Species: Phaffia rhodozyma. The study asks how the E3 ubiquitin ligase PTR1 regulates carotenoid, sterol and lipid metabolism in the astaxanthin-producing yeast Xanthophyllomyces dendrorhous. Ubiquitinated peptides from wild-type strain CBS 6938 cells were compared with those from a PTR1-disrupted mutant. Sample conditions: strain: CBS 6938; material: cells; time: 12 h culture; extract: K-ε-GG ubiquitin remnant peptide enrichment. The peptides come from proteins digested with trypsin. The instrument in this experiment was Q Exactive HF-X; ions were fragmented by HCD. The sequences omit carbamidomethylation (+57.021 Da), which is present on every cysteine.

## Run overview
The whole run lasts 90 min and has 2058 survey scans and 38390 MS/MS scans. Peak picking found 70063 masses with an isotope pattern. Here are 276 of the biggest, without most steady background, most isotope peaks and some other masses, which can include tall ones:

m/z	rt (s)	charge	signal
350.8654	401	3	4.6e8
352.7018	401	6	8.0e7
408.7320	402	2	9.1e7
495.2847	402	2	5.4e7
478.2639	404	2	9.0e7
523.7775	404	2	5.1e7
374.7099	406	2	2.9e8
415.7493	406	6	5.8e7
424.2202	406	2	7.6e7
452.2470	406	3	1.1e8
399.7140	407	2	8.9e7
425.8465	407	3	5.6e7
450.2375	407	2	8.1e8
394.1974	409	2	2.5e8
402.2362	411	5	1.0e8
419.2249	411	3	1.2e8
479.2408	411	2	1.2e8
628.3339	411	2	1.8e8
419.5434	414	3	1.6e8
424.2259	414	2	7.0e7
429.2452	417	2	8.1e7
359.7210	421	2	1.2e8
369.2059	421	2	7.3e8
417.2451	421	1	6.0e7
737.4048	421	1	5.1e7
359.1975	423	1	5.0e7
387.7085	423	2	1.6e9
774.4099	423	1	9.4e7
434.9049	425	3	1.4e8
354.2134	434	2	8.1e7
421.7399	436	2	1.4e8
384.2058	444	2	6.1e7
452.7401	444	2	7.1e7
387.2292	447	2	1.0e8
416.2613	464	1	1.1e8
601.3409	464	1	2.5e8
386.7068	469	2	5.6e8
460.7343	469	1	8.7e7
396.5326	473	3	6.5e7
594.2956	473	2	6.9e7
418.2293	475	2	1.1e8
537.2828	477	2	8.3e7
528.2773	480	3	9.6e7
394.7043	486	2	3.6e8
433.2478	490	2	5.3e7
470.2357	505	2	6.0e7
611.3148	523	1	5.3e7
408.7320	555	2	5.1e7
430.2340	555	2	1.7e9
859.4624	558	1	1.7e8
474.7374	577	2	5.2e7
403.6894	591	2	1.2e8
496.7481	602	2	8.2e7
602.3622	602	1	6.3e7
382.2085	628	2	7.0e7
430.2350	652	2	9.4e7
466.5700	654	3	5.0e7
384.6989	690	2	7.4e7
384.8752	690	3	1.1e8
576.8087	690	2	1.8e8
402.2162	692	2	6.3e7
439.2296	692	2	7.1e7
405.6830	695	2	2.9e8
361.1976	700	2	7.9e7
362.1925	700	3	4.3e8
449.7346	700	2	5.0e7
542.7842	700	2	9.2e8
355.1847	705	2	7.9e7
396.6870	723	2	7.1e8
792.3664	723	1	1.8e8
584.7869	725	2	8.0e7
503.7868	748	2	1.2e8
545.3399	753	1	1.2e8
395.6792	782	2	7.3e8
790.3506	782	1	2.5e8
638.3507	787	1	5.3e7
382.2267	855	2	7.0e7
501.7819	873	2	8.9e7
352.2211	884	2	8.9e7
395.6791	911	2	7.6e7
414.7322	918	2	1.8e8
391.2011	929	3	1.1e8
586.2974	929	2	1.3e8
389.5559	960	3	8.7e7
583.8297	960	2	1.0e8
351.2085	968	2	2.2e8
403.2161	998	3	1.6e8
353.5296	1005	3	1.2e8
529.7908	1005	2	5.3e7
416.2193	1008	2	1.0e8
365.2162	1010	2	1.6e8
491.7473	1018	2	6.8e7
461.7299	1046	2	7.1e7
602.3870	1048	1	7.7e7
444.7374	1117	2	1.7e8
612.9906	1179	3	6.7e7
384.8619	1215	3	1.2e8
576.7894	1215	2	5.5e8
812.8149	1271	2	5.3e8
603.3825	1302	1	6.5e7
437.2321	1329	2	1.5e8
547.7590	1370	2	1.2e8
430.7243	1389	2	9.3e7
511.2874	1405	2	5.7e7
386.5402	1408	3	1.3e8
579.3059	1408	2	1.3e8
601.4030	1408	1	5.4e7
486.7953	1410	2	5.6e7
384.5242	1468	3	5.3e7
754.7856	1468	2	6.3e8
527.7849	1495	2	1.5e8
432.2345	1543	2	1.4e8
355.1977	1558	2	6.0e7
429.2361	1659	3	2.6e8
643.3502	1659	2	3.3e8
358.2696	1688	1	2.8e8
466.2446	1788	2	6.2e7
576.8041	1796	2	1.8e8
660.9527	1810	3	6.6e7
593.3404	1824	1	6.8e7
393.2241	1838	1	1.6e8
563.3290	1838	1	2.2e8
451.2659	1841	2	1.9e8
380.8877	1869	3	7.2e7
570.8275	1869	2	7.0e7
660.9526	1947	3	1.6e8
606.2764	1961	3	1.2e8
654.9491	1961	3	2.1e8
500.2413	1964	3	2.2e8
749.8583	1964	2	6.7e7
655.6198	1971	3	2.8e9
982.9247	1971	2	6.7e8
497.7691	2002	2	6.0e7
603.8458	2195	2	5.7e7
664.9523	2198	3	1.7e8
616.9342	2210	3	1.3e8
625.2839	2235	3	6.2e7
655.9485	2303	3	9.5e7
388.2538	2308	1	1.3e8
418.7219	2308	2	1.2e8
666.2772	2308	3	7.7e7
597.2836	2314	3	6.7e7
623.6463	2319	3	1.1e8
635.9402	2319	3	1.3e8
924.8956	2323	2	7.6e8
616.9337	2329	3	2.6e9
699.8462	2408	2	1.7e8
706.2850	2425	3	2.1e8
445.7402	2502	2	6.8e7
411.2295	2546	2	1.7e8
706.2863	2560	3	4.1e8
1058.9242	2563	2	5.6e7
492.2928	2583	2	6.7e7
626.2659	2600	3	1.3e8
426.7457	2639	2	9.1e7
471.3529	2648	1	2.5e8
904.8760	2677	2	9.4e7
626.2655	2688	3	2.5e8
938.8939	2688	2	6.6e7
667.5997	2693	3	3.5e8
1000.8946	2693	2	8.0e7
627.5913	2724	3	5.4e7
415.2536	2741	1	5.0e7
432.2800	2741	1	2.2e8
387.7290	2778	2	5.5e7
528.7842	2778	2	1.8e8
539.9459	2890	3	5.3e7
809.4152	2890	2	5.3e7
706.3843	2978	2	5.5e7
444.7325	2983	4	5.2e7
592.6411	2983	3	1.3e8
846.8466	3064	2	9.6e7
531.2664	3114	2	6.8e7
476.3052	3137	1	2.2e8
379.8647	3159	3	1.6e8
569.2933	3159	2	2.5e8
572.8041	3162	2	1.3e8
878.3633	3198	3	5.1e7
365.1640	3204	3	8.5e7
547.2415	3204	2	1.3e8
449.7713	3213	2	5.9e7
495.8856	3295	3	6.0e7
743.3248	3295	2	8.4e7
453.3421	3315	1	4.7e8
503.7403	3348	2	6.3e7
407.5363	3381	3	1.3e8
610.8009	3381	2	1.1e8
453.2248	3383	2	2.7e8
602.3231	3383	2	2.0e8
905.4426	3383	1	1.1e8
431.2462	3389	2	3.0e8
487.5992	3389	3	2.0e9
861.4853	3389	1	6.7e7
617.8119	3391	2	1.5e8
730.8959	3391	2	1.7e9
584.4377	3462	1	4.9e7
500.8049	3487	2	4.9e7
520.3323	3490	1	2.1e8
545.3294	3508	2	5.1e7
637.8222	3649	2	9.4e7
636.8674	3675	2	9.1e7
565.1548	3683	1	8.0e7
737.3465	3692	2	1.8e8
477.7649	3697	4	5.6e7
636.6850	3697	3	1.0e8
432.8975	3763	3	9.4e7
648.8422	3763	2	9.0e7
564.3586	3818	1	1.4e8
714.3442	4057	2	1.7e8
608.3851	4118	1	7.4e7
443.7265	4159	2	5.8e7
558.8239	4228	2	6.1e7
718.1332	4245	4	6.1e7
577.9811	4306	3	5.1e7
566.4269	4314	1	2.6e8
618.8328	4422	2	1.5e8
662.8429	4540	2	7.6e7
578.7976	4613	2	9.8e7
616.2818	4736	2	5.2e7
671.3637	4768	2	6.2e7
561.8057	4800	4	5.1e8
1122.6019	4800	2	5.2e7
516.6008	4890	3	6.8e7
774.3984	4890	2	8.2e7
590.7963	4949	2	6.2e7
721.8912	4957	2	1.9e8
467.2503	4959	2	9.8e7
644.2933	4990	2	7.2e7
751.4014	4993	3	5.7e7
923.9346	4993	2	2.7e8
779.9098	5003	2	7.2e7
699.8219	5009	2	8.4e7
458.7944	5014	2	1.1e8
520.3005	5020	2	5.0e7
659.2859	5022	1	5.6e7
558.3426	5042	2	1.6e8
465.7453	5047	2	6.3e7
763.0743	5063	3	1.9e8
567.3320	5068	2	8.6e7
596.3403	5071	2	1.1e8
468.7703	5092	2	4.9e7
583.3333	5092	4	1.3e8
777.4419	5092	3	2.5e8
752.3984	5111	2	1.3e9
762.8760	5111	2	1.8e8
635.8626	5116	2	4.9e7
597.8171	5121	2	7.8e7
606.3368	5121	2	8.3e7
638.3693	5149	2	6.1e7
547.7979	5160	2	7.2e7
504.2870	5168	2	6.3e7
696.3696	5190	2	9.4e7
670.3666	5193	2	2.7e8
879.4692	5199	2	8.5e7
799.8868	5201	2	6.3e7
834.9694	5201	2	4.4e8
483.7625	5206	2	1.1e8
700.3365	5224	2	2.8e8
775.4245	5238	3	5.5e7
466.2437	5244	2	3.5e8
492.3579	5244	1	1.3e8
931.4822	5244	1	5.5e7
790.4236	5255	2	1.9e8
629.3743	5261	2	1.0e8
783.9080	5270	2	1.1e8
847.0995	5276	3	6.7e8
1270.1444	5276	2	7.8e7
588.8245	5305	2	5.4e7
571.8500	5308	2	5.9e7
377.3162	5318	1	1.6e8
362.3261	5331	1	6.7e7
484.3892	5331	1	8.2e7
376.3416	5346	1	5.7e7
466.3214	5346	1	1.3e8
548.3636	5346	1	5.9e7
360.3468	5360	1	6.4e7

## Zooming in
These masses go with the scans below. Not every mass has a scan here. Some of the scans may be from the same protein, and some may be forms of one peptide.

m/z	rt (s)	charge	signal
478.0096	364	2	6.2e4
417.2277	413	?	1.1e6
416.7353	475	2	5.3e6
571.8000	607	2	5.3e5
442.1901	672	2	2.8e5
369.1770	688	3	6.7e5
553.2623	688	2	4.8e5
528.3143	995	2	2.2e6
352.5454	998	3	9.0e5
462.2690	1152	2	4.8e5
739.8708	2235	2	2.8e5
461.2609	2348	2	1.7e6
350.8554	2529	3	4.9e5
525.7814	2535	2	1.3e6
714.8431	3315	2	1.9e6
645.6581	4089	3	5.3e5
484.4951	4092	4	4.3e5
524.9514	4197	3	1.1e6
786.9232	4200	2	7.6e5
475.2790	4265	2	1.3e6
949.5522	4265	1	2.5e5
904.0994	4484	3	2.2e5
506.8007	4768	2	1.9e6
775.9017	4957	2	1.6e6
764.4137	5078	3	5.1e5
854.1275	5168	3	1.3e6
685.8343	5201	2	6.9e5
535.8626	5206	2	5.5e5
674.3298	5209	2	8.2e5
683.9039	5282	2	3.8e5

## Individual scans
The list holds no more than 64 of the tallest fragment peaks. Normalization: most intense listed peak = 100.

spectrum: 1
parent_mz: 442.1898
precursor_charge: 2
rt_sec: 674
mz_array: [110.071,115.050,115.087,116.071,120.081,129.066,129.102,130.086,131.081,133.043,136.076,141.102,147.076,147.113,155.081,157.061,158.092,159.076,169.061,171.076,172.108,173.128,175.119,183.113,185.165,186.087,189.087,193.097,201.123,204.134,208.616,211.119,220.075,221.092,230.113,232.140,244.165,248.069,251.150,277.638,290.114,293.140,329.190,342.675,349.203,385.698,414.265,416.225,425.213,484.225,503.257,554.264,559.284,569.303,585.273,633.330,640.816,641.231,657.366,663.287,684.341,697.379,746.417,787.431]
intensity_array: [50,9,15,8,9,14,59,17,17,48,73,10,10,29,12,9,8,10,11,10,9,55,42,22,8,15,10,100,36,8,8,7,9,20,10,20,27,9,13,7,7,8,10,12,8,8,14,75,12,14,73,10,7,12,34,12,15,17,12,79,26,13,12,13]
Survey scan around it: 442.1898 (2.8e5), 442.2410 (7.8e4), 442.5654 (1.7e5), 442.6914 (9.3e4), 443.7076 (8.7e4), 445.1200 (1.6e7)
Best candidate: GYCSPSGR
Match probability: 0.80
What each peak is:
133.043: imm C(cam)
136.076: imm Y
158.092: y1-17
175.119: y1
193.097: a2
208.616: y4^2
221.092: b2
232.140: y2
416.225: y4
503.257: y5
663.287: y6

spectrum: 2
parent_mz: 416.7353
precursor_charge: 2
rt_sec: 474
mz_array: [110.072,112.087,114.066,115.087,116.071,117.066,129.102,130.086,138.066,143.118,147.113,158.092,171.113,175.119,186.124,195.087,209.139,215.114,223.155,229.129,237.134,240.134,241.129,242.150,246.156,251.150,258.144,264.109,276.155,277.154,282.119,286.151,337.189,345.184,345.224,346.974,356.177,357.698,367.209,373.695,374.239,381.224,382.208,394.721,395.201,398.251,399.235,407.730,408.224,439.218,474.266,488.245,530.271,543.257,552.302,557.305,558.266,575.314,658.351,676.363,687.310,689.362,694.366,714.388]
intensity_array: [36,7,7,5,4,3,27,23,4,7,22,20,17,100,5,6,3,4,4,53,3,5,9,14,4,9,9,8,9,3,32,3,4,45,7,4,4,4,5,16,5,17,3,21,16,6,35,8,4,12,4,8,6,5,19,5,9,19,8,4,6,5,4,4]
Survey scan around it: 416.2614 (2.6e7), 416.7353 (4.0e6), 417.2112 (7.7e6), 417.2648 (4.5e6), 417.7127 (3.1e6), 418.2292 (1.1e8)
Best candidate: TRTELGR
Match probability: 0.95
What each peak is:
112.087: imm R-17
158.092: y1-17
175.119: y1
215.114: y2-17
241.129: b2-17
345.224: y3
357.698: y6-17^2
407.730: p-18^2
408.224: p-17^2
474.266: y4
488.245: b4
557.305: y5-18
575.314: y5
658.351: b6
714.388: y6-17

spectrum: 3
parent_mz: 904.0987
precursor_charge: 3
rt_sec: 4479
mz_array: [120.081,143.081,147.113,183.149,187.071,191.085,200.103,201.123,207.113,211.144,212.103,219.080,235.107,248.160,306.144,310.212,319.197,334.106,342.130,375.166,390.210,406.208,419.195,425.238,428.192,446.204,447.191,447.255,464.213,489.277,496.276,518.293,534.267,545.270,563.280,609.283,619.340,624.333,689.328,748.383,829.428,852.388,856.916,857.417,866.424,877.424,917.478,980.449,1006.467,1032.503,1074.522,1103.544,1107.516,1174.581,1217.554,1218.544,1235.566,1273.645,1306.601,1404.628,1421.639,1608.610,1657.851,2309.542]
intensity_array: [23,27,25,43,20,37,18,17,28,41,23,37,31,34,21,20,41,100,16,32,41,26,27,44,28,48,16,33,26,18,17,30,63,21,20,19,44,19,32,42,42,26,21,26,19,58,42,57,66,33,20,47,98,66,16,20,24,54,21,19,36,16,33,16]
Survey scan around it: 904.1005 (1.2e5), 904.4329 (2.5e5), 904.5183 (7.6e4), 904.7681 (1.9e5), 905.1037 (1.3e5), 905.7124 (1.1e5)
Best candidate: SMDIK[GG]YGAPIVDAQTEEETAQATK
Match probability: 0.99
What each peak is:
147.113: y1
183.149: int. PI-28
187.071: int. DA
191.085: a2
200.103: int. AQ
211.144: int. PI
219.080: b2
248.160: y2
310.212: int. PIV
319.197: y3
334.106: b3
406.208: int. K[GG]Y
419.195: a4
425.238: int. PIVD
446.204: b7-18^2
447.191: b4
447.255: y4
496.276: int. PIVDA
518.293: y5
534.267: int. K[GG]YGA
609.283: y11-18^2
619.340: y6
624.333: int. PIVDAQ
689.328: b5
748.383: y7
852.388: b6
856.916: y16-18^2
857.417: y16-17^2
877.424: y8
980.449: b8
1006.467: y9
1107.516: y10
1217.554: y11-18
1218.544: y11-17
1235.566: y11
1306.601: y12
1421.639: y13

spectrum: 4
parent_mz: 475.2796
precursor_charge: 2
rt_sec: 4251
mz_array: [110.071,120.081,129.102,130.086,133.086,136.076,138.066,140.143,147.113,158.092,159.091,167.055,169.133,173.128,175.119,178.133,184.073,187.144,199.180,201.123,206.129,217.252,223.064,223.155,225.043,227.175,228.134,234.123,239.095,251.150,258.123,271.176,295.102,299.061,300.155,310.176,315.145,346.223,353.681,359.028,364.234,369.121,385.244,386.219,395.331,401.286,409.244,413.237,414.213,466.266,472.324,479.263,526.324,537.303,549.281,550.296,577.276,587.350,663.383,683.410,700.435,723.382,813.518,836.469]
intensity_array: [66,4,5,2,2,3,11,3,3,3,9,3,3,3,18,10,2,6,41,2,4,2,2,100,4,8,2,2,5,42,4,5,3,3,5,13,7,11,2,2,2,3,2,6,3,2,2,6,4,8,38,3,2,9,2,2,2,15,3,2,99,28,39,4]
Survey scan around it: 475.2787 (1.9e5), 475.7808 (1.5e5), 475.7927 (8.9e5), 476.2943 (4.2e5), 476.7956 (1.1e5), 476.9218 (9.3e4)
Best candidate: IIWAGVYK
Match probability: 0.99
What each peak is:
129.102: y1-18
130.086: y1-17
136.076: imm Y
147.113: y1
159.091: imm W
199.180: a2
227.175: b2
310.176: y2
353.681: y6-17^2
409.244: y3
466.266: y4
537.303: y5
723.382: y6
836.469: y7
Probable second peptide in the scan: HILDALLR [z=2] - y1 175.119, b2 251.150, b3 364.234, y3 401.286, y4 472.324, b4 479.263, b5 550.296, y5 587.350, b6 663.383, y6 700.435, y7 813.518

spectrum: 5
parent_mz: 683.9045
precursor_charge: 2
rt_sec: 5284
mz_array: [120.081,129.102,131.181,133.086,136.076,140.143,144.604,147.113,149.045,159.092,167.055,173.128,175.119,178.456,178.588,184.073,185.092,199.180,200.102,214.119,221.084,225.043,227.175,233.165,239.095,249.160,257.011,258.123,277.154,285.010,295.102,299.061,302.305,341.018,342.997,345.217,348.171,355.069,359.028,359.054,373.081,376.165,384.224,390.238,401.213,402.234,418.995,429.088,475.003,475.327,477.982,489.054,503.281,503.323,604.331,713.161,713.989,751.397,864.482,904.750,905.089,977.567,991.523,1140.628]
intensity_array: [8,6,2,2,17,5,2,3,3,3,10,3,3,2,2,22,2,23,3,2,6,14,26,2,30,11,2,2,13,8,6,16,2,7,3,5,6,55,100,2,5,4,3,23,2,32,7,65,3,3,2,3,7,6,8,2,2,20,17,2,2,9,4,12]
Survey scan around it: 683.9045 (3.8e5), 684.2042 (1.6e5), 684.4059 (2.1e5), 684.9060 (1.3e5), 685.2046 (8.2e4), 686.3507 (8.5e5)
Best candidate: ILYLLFTTPGTK
Match probability: 0.99
What each peak is:
120.081: imm F
129.102: y1-18
136.076: imm Y
147.113: y1
199.180: a2
227.175: b2
384.224: y4-18
390.238: b3
402.234: y4
475.327: a4
503.281: y5
503.323: b4
604.331: y6
751.397: y7
864.482: y8
977.567: y9
1140.628: y10

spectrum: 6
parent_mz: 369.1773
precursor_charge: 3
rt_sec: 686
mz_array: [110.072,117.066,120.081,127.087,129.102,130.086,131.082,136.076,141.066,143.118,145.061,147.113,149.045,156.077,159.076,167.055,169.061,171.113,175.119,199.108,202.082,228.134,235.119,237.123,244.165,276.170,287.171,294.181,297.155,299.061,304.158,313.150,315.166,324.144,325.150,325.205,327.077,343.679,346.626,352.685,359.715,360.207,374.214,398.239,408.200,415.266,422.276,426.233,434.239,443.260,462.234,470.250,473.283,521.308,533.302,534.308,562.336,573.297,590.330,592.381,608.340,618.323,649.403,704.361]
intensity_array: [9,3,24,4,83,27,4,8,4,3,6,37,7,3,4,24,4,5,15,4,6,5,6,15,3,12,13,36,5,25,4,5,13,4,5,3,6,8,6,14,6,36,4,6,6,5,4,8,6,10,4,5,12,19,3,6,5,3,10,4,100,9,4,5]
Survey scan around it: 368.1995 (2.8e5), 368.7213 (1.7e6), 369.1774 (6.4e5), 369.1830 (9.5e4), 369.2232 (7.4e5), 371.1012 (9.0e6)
Best candidate: NSAEPHWHK
Match probability: 0.90
What each peak is:
110.072: imm H
129.102: y1-18
130.086: y1-17
147.113: y1
202.082: b2
304.158: y4^2
352.685: y5^2
408.200: y6-18^2
470.250: y3
704.361: y5

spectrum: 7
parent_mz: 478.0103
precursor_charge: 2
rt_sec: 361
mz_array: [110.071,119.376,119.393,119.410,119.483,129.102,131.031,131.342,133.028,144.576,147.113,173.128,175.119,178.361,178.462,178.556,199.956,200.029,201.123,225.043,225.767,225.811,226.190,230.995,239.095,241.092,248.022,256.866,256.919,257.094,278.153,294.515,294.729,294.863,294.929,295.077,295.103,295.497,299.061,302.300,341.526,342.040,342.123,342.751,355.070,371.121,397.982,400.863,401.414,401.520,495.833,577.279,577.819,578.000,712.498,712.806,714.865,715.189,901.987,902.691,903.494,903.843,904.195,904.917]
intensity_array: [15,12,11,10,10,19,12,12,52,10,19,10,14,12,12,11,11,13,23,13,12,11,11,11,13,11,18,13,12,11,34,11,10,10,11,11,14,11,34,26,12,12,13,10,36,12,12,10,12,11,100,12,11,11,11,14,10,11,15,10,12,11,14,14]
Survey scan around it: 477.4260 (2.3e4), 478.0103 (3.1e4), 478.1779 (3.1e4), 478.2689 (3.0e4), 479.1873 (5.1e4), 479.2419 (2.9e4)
Best candidate: unknown

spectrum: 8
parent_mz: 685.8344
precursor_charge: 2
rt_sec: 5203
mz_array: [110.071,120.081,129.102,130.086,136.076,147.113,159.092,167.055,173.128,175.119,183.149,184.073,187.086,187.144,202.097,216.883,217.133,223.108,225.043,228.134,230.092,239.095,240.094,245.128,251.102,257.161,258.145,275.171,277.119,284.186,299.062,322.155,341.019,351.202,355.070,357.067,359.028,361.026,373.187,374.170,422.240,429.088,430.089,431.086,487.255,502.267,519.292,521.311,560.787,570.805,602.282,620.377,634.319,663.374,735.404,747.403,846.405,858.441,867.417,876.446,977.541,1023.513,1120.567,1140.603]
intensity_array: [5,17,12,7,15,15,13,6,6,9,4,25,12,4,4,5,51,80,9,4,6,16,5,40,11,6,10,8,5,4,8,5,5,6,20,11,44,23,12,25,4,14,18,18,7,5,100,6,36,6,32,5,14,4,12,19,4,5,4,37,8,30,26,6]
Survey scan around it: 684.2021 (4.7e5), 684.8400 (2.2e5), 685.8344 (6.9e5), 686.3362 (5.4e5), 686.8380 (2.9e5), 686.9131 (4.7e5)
Best candidate: SYPFELDPFQK
Match probability: 0.99
What each peak is:
120.081: imm F
129.102: y1-18
130.086: y1-17
136.076: imm Y
147.113: y1
217.133: int. PF-28
223.108: a2
245.128: int. PF
251.102: b2
257.161: y2-18
258.145: y2-17
275.171: y2
277.119: int. FE
373.187: int. PFQ
374.170: int. PFE
422.240: y3
487.255: int. PFEL
502.267: y4-17
519.292: y4
560.787: y9^2
602.282: int. PFELD
634.319: y5
747.403: y6
858.441: y7-18
876.446: y7
1023.513: y8
1120.567: y9

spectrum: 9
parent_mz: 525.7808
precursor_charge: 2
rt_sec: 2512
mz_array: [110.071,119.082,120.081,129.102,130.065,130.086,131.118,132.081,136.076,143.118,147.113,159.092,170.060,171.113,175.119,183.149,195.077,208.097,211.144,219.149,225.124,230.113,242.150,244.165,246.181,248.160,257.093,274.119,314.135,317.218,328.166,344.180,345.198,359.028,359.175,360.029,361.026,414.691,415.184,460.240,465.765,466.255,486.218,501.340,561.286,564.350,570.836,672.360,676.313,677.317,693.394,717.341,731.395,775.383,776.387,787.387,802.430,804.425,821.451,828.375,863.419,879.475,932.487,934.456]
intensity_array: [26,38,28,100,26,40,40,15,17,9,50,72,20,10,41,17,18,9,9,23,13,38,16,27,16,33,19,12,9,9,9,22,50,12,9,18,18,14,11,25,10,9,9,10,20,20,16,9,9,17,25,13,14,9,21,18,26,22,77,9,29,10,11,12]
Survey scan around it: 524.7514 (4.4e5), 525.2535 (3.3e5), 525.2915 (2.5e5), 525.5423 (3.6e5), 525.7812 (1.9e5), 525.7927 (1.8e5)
Best candidate: TQQEYLLR
Match probability: 0.98
What each peak is:
136.076: imm Y
175.119: y1
230.113: b2
466.255: y7-18^2
564.350: y4
693.394: y5
804.425: y6-17
821.451: y6
932.487: y7-17
Probable second peptide in the scan: WSVDTPDTK [z=2] - y1 147.113, y2 248.160, b2 274.119, y4 460.240, y5 561.286, y6 676.313, y7 775.383

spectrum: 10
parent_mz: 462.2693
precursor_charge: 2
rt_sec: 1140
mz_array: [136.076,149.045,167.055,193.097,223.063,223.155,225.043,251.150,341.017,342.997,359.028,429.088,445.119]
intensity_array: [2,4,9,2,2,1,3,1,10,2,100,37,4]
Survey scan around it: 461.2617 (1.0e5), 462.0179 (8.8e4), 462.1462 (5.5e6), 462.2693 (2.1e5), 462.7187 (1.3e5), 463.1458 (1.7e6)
Best candidate: HITPTGIGK
Match probability: 0.60
What each peak is:
223.155: a2
251.150: b2

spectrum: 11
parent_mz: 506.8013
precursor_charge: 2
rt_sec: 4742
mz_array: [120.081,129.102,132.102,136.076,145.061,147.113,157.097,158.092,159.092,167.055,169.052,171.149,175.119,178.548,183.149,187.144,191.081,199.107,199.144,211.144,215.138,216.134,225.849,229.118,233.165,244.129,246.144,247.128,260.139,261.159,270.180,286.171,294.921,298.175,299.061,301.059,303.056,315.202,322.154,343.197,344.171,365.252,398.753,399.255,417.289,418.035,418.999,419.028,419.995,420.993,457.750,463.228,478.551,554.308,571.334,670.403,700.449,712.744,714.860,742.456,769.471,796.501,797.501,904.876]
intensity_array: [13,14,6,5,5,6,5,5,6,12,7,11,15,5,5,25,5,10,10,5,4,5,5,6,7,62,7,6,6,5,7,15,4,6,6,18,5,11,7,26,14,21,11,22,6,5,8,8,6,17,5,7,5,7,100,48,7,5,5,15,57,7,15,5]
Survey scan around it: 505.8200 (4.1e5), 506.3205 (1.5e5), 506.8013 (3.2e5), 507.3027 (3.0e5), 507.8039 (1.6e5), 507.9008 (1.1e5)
Best candidate: SGVVVPIWR
Match probability: 0.99
What each peak is:
129.102: int. GV-28
145.061: b2
157.097: int. GV
158.092: y1-17
159.092: imm W
171.149: int. VV-28
175.119: y1
183.149: int. PI-28
199.144: int. VV
211.144: int. PI
216.134: a3
244.129: b3
286.171: y4^2
315.202: a4
343.197: b4
344.171: y2-17
554.308: y4-17
571.334: y4
670.403: y5
769.471: y6

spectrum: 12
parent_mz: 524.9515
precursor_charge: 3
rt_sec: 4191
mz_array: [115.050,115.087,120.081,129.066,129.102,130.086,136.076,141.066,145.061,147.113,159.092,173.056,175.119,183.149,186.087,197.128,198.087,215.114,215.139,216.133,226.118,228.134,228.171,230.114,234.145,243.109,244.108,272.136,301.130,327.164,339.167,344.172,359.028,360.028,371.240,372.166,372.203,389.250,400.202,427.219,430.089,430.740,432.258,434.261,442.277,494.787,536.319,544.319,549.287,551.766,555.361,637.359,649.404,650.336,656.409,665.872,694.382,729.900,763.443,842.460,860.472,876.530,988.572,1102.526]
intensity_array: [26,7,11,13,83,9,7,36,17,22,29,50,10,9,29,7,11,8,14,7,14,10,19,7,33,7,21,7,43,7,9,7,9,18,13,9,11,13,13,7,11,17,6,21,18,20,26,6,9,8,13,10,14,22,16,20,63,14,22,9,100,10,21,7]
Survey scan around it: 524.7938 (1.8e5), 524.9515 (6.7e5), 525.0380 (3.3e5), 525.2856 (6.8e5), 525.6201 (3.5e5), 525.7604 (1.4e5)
Best candidate: GGAGGWVKPLTDSISK
Match probability: 0.99
What each peak is:
115.050: b2
129.066: int. GA
129.102: y1-18
130.086: y1-17
147.113: y1
159.092: imm W
186.087: b3
197.128: int. LT-18
215.114: a4
215.139: int. LT
216.133: y2-18
228.171: int. VK
234.145: y2
243.109: b4
244.108: int. GW
301.130: int. GGW
372.166: int. AGGW
427.219: int. PLTD
430.740: y8^2
434.261: y4
494.787: y9^2
544.319: y10^2
549.287: y5
637.359: y11^2
650.336: y6
665.872: y12^2
694.382: y13^2
729.900: y14^2
842.460: y8-18
860.472: y8
988.572: y9

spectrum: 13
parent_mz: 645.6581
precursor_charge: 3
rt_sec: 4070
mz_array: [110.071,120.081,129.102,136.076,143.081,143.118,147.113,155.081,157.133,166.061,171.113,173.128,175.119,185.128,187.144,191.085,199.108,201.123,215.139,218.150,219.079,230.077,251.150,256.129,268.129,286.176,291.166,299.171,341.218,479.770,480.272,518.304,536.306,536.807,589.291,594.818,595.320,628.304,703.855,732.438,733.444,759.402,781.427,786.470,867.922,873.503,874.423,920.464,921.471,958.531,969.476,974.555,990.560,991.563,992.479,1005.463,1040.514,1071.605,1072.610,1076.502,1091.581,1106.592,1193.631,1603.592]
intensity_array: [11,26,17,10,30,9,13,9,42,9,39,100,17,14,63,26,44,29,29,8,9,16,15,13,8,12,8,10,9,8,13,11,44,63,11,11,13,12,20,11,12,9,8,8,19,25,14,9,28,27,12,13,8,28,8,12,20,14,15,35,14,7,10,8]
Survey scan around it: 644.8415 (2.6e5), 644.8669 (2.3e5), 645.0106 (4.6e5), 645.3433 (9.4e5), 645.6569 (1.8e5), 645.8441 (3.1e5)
Best candidate: TVDNVTEAINHIAEHGSK
Match probability: 0.90
What each peak is:
110.071: imm H
129.102: y1-18
147.113: y1
173.128: a2
201.123: b2
291.166: y3
628.304: y6
703.855: y13^2
867.922: y16^2
Probable second peptide in the scan: SMPTSGAIDLVAK [z=2] - y2 218.150, b2 219.079, y8 786.470, y9 873.503, y10 974.555, y11 1071.605

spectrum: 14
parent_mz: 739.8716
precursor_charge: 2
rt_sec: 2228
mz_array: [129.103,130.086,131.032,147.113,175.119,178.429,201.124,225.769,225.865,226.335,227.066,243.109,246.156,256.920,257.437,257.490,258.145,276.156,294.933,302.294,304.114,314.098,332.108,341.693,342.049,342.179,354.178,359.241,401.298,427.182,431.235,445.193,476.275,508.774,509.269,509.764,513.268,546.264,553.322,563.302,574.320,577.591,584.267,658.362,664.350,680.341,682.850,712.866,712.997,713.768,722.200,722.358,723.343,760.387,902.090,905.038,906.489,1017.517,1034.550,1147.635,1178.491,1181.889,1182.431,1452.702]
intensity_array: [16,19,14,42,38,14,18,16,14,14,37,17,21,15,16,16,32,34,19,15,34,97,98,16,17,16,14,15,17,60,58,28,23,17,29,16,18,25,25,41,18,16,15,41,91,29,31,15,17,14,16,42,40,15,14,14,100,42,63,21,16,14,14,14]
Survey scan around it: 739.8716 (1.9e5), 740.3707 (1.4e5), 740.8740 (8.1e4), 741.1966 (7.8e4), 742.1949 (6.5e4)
Best candidate: [Acetyl]-SDSLQK[GG]TSSIEK
Match probability: 0.99
What each peak is:
129.103: y1-18
130.086: y1-17
147.113: y1
201.124: int. SL
227.066: b2-18
258.145: y2-18
276.156: y2
304.114: a3
314.098: b3-18
332.108: b3
427.182: b4-18
445.193: b4
476.275: y4
508.774: y8-18^2
509.269: y8-17^2
563.302: y5
574.320: y9^2
664.350: y6
906.489: y7
1017.517: y8-17
1034.550: y8
1147.635: y9

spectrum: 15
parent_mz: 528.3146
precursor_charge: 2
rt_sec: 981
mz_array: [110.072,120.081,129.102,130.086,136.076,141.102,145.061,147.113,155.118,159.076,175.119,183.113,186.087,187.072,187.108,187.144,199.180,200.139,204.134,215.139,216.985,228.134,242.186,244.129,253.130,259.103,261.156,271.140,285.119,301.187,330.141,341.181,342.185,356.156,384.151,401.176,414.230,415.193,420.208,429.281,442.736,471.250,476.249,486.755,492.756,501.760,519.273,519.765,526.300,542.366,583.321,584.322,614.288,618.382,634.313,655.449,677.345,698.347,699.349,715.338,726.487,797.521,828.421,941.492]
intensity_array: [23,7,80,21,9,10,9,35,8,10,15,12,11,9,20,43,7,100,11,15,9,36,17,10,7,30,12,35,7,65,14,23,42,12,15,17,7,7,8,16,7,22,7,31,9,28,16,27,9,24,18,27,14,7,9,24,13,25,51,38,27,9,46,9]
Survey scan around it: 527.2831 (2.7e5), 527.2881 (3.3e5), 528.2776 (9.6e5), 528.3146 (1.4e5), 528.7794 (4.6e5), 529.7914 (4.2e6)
Best candidate: SGNAAILKPGK
Match probability: 0.99
What each peak is:
129.102: y1-18
130.086: y1-17
145.061: b2
147.113: y1
187.108: y2-17
204.134: y2
259.103: b3
301.187: y3
330.141: b4
384.151: b5-17
401.176: b5
429.281: y4
542.366: y5
655.449: y6
726.487: y7
797.521: y8

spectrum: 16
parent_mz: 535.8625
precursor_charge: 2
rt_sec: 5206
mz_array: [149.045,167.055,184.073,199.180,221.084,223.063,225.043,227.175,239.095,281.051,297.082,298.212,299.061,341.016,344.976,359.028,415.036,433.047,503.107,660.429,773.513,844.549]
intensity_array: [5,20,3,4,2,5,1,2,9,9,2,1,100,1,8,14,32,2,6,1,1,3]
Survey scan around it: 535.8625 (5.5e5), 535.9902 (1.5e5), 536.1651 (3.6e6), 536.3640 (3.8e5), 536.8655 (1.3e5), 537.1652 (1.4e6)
Best candidate: LLALVISTLK
Match probability: 0.90
What each peak is:
199.180: a2
227.175: b2
298.212: b3
660.429: y6
773.513: y7
844.549: y8

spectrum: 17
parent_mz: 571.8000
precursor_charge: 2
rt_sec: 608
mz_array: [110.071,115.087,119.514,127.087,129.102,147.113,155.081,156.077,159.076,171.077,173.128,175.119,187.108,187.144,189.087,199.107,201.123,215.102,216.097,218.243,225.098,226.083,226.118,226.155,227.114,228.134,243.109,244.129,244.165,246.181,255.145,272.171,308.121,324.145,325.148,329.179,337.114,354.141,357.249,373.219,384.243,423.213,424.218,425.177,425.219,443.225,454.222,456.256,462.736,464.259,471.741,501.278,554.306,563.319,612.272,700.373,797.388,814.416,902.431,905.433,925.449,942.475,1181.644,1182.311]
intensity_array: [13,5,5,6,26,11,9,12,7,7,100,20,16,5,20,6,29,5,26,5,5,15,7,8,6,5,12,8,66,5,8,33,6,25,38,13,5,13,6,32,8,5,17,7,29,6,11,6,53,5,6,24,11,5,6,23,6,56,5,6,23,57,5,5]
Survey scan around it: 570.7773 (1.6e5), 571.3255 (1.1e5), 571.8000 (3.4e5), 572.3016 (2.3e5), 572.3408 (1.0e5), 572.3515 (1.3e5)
Best candidate: TVQNQAQTPR
Match probability: 0.99
What each peak is:
173.128: a2
175.119: y1
199.107: int. TP
201.123: b2
228.134: int. VQ
243.109: int. QN
255.145: y2-17
272.171: y2
329.179: b3
373.219: y3
425.219: b4-18
443.225: b4
462.736: y8-18^2
471.741: y8^2
501.278: y4
554.306: y5-18
700.373: y6
797.388: y7-17
814.416: y7
925.449: y8-17
942.475: y8

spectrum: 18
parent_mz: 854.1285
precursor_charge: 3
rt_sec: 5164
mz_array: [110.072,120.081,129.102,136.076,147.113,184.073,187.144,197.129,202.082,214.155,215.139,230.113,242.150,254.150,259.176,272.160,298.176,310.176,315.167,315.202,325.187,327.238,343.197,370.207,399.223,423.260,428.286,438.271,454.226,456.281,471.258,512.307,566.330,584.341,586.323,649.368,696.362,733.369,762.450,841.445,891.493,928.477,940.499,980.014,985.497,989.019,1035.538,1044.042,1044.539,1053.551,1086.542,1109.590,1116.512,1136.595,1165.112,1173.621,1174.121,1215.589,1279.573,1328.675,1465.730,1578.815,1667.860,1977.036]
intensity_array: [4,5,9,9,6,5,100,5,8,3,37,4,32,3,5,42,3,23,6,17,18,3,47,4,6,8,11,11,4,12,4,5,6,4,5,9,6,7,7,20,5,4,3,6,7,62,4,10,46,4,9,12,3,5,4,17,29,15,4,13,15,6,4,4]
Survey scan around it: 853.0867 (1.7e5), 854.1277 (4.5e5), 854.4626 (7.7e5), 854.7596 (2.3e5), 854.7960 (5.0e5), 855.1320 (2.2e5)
Best candidate: TLGAIQPSTILHLETGSPGTYIYK
Match probability: 0.99
What each peak is:
110.072: imm H
129.102: y1-18
136.076: imm Y
147.113: y1
187.144: a2
197.129: b2-18
214.155: int. IQ-28
215.139: b2
242.150: int. IQ
254.150: b3-18
272.160: b3
310.176: y2
315.202: a4
325.187: b4-18
343.197: b4
370.207: int. GAIQ
399.223: int. PSTI
423.260: y3
428.286: a5
438.271: b5-18
456.281: b5
512.307: int. PSTIL
566.330: b6-18
584.341: b6
586.323: y4
649.368: int. PSTILH
733.369: y13^2
841.445: y7
928.477: y8
940.499: y17^2
980.014: y18-18^2
985.497: y9
989.019: y18^2
1044.042: y19-18^2
1044.539: y19-17^2
1086.542: y10
1109.590: y20^2
1136.595: y21-17^2
1165.112: y22-17^2
1173.621: y22^2
1174.121: y22^2 M+1
1215.589: y11
1328.675: y12
1465.730: y13
1578.815: y14
1977.036: y18

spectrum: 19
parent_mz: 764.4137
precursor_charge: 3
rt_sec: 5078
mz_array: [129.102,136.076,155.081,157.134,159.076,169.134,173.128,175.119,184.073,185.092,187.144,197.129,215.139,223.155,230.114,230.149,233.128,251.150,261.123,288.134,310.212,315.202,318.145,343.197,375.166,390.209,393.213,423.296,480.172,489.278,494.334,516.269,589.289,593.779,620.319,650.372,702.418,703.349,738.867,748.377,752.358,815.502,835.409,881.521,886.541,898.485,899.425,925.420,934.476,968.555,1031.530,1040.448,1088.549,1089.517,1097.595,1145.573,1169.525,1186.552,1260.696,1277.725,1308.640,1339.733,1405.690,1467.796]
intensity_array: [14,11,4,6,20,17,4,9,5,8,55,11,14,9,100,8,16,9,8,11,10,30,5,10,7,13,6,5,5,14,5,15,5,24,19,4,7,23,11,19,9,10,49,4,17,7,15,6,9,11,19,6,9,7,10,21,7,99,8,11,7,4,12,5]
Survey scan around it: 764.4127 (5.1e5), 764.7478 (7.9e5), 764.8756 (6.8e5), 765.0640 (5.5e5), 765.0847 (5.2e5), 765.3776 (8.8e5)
Best candidate: TKYPVLLAPYGGPVSQMVNTR
Match probability: 0.99
What each peak is:
136.076: imm Y
175.119: y1
230.149: b2
310.212: int. PVL
318.145: int. PYG
343.197: b6-17^2
375.166: int. PYGG
390.209: y3
393.213: b3
423.296: int. PVLL
489.278: y4
494.334: int. PVLLA
516.269: y9^2
620.319: y5
702.418: b6
703.349: y13^2
738.867: y14^2
748.377: y6
815.502: b7
835.409: y7
886.541: b8
934.476: y8
1031.530: y9
1088.549: y10
1145.573: y11
1260.696: b12
1308.640: y12
1339.733: b13-18
1405.690: y13
Probable second peptide in the scan: TGAIPWFYNNVDK [z=2] - b2 159.076, b3 230.114, y5 589.289, y6 752.358, y7 899.425

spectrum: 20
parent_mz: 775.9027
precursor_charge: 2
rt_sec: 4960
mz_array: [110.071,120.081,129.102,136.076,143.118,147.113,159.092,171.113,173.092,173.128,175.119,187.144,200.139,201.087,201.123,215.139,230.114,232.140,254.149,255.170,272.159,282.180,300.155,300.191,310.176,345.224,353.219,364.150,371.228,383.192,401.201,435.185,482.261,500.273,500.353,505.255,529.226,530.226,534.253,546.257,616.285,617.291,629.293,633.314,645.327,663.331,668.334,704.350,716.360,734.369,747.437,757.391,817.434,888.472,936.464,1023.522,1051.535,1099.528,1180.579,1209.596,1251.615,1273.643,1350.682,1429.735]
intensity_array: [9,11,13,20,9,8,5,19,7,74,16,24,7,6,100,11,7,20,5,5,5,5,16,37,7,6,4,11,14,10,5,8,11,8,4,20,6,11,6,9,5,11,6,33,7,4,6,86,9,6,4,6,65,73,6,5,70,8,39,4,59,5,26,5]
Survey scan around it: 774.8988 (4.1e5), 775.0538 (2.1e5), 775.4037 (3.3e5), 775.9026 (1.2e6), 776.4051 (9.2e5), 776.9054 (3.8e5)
Best candidate: TVVAEYAIAQCLGR
Match probability: 0.99
What each peak is:
136.076: imm Y
143.118: int. VA-28
171.113: int. VA
173.092: int. AE-28
173.128: a2
175.119: y1
201.087: int. AE
201.123: b2
232.140: y2
282.180: b3-18
300.155: int. VAE
300.191: b3
345.224: y3
353.219: b4-18
364.150: int. AEY
371.228: b4
435.185: int. AEYA
482.261: b5-18
500.273: b5
505.255: y4
616.285: y5-17
633.314: y5
645.327: b6-18
663.331: b6
704.350: y6
716.360: b7-18
734.369: b7
817.434: y7
888.472: y8
1051.535: y9
1180.579: y10
1251.615: y11
1350.682: y12

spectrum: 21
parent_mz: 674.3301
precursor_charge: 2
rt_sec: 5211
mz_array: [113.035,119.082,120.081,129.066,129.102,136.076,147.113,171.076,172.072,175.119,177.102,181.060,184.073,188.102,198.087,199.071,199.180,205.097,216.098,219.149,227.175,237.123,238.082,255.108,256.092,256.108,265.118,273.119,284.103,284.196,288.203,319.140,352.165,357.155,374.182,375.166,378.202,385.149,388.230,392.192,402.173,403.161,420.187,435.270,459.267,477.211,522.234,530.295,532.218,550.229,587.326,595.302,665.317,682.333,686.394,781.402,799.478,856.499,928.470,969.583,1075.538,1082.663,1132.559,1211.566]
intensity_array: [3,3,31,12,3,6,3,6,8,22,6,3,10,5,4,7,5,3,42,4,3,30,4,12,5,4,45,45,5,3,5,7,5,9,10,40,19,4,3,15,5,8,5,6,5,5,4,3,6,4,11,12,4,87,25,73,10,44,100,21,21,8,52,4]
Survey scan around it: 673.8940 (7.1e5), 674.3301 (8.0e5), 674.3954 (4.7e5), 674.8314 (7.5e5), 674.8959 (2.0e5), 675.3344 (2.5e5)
Best candidate: TNGFFVSCFIR
Match probability: 0.99
What each peak is:
120.081: imm F
172.072: int. NG
175.119: y1
177.102: int. GF-28
188.102: a2
198.087: b2-18
199.071: b2-17
205.097: int. GF
216.098: b2
255.108: b3-18
256.092: b3-17
273.119: b3
288.203: y2
319.140: int. NGF
352.165: int. GFF
392.192: a4
402.173: b4-18
403.161: b4-17
420.187: b4
435.270: y3
550.229: b5-17
595.302: y4
665.317: p-18^2
682.333: y5
781.402: y6
928.470: y7
1075.538: y8
1132.559: y9
Probable second peptide in the scan: TYLLGIVQAAAAR [z=2] - b2 265.118, b3 378.202, y4 388.230, y5 459.267, y6 587.326, y7 686.394, y8 799.478, y9 856.499, y10 969.583, y11 1082.663

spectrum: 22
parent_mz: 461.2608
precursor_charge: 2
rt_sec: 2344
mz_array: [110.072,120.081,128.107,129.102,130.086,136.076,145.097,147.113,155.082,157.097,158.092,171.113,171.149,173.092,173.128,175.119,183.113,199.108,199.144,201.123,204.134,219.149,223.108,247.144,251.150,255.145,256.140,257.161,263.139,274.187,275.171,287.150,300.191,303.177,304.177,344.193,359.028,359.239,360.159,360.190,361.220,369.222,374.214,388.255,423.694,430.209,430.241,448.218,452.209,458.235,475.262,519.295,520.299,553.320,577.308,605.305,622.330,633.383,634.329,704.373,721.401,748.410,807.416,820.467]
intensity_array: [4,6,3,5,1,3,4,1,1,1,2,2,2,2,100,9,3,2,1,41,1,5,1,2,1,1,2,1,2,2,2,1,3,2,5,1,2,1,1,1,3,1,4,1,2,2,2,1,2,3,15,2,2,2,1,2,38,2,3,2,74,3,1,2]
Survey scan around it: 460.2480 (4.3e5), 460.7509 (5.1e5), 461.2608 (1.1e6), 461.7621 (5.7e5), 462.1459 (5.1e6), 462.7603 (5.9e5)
Best candidate: TVVFNSVR
Match probability: 0.99
What each peak is:
120.081: imm F
158.092: y1-17
171.149: int. VV-28
173.128: a2
175.119: y1
183.113: b2-18
199.144: int. VV
201.123: b2
219.149: int. VF-28
247.144: int. VF
257.161: y2-17
274.187: y2
300.191: b3
344.193: y3-17
361.220: y3
448.218: int. VFNS
458.235: y4-17
475.262: y4
605.305: y5-17
622.330: y5
704.373: y6-17
721.401: y6
820.467: y7

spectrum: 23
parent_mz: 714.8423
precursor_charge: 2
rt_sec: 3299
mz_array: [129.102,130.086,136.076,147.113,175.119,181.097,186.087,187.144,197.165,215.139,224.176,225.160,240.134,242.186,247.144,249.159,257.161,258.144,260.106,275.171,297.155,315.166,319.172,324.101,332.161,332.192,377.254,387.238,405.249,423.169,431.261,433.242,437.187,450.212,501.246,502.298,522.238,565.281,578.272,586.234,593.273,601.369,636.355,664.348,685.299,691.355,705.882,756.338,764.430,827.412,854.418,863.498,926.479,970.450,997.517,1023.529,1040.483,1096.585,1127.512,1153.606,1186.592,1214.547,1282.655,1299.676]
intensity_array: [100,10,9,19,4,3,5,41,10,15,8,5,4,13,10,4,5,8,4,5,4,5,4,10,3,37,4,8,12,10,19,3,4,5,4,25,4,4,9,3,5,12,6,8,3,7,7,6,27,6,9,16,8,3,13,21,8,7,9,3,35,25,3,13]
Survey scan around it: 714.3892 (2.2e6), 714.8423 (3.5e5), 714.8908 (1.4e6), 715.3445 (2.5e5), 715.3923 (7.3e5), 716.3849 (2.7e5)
Best candidate: TLSSGEYIQMSGR
Match probability: 0.99
What each peak is:
136.076: imm Y
175.119: y1
187.144: a2
215.139: b2
319.172: y3
450.212: y4
578.272: y5
691.355: y6
854.418: y7
1040.483: y9
1127.512: y10
1214.547: y11

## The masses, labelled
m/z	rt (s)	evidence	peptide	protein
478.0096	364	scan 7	unassigned	-
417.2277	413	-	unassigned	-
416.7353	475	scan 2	TRTELGR	Large ribosomal subunit protein mL59 domain-containing protein (A0A0F7SRH9)
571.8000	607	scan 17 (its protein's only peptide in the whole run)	TVQNQAQTPR	Ypt/Rab-specific GTPase-activating protein GYP6 (A0A0F7SRF1) (rests on one peptide)
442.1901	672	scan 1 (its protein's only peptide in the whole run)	GYCSPSGR (uncertain)	Endoplasmic reticulum membrane-associated oxidoreductin involved in disulfide bond formation (A0A0F7SQX5), if the peptide is right (rests on one peptide)
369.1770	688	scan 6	NSAEPHWHK	Large ribosomal subunit protein mL59 domain-containing protein (A0A0F7SRH9)
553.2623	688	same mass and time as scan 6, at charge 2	NSAEPHWHK	Large ribosomal subunit protein mL59 domain-containing protein (A0A0F7SRH9)
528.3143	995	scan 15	SGNAAILKPGK	glutamate-5-semialdehyde dehydrogenase (A0A0F7SQT7)
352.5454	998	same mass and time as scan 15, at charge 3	SGNAAILKPGK	glutamate-5-semialdehyde dehydrogenase (A0A0F7SQT7)
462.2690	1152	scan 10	HITPTGIGK (uncertain)	Dipeptidyl aminopeptidase (A0A0F7SJY1), if the peptide is right
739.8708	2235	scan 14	[Acetyl]-SDSLQK[GG]TSSIEK	Permease of the major facilitator superfamily (A0A0F7SM23)
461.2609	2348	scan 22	TVVFNSVR	Antiviral helicase (A0A0F7SJY4)
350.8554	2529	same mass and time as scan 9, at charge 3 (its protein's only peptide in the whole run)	TQQEYLLR	Uncharacterized conserved protein (A0A0F7SQ26) (rests on one peptide)
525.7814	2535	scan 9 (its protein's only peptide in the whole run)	TQQEYLLR	Uncharacterized conserved protein (A0A0F7SQ26) (rests on one peptide)
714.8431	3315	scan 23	TLSSGEYIQMSGR	Antiviral helicase (A0A0F7SJY4)
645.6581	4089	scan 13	TVDNVTEAINHIAEHGSK	glutamate-5-semialdehyde dehydrogenase (A0A0F7SQT7)
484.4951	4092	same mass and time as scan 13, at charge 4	TVDNVTEAINHIAEHGSK	glutamate-5-semialdehyde dehydrogenase (A0A0F7SQT7)
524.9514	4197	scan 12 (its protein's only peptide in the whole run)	GGAGGWVKPLTDSISK	AEC1 (rests on one peptide)
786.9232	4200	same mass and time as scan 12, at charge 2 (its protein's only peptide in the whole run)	GGAGGWVKPLTDSISK	AEC1 (rests on one peptide)
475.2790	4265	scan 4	IIWAGVYK	Large ribosomal subunit protein mL59 domain-containing protein (A0A0F7SRH9)
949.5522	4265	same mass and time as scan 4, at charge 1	IIWAGVYK	Large ribosomal subunit protein mL59 domain-containing protein (A0A0F7SRH9)
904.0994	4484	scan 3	SMDIK[GG]YGAPIVDAQTEEETAQATK	Permease of the major facilitator superfamily (A0A0F7SM23)
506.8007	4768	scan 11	SGVVVPIWR	Large ribosomal subunit protein mL59 domain-containing protein (A0A0F7SRH9)
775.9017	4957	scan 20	TVVAEYAIAQCLGR	Antiviral helicase (A0A0F7SJY4)
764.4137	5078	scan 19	TKYPVLLAPYGGPVSQMVNTR	Dipeptidyl aminopeptidase (A0A0F7SJY1)
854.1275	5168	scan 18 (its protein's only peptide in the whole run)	TLGAIQPSTILHLETGSPGTYIYK	Nucleoporin Pom152 (A0A0F7SLL8) (rests on one peptide)
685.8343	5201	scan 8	SYPFELDPFQK	Antiviral helicase (A0A0F7SJY4)
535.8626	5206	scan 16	LLALVISTLK	Proliferation-associated nucleolar protein (NOL1) (A0A0F7SHU5)
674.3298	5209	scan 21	TNGFFVSCFIR	Proliferation-associated nucleolar protein (NOL1) (A0A0F7SHU5)
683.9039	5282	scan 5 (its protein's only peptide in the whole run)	ILYLLFTTPGTK	Coeffector of mDia Rho GTPase, regulates actin polymerization and cell adhesion turnover (A0A0F7SH28) (rests on one peptide)

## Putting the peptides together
- Scans 2, 4, 6 and 11: 4 peptides of Large ribosomal subunit protein mL59 domain-containing protein (A0A0F7SRH9, Phaffia rhodozyma). These scans cover residues 39-47, 50-58 and 175-189 of its 279 residues.
- Scans 3 and 14: 2 peptides of Permease of the major facilitator superfamily (A0A0F7SM23, Phaffia rhodozyma). These scans cover residues 2-13 and 485-508 of its 529 residues.
- Scans 8, 20, 22 and 23: 4 peptides of Antiviral helicase (A0A0F7SJY4, Phaffia rhodozyma). These scans cover residues 177-187, 210-223, 546-553 and 562-574 of its 1105 residues.
- Scans 13 and 15: 2 peptides of glutamate-5-semialdehyde dehydrogenase (A0A0F7SQT7, Phaffia rhodozyma). These scans cover residues 144-154 and 333-350 of its 455 residues.
- Scans 16 and 21: 2 peptides of Proliferation-associated nucleolar protein (NOL1) (A0A0F7SHU5, Phaffia rhodozyma). These scans cover residues 38-47 and 456-466 of its 559 residues.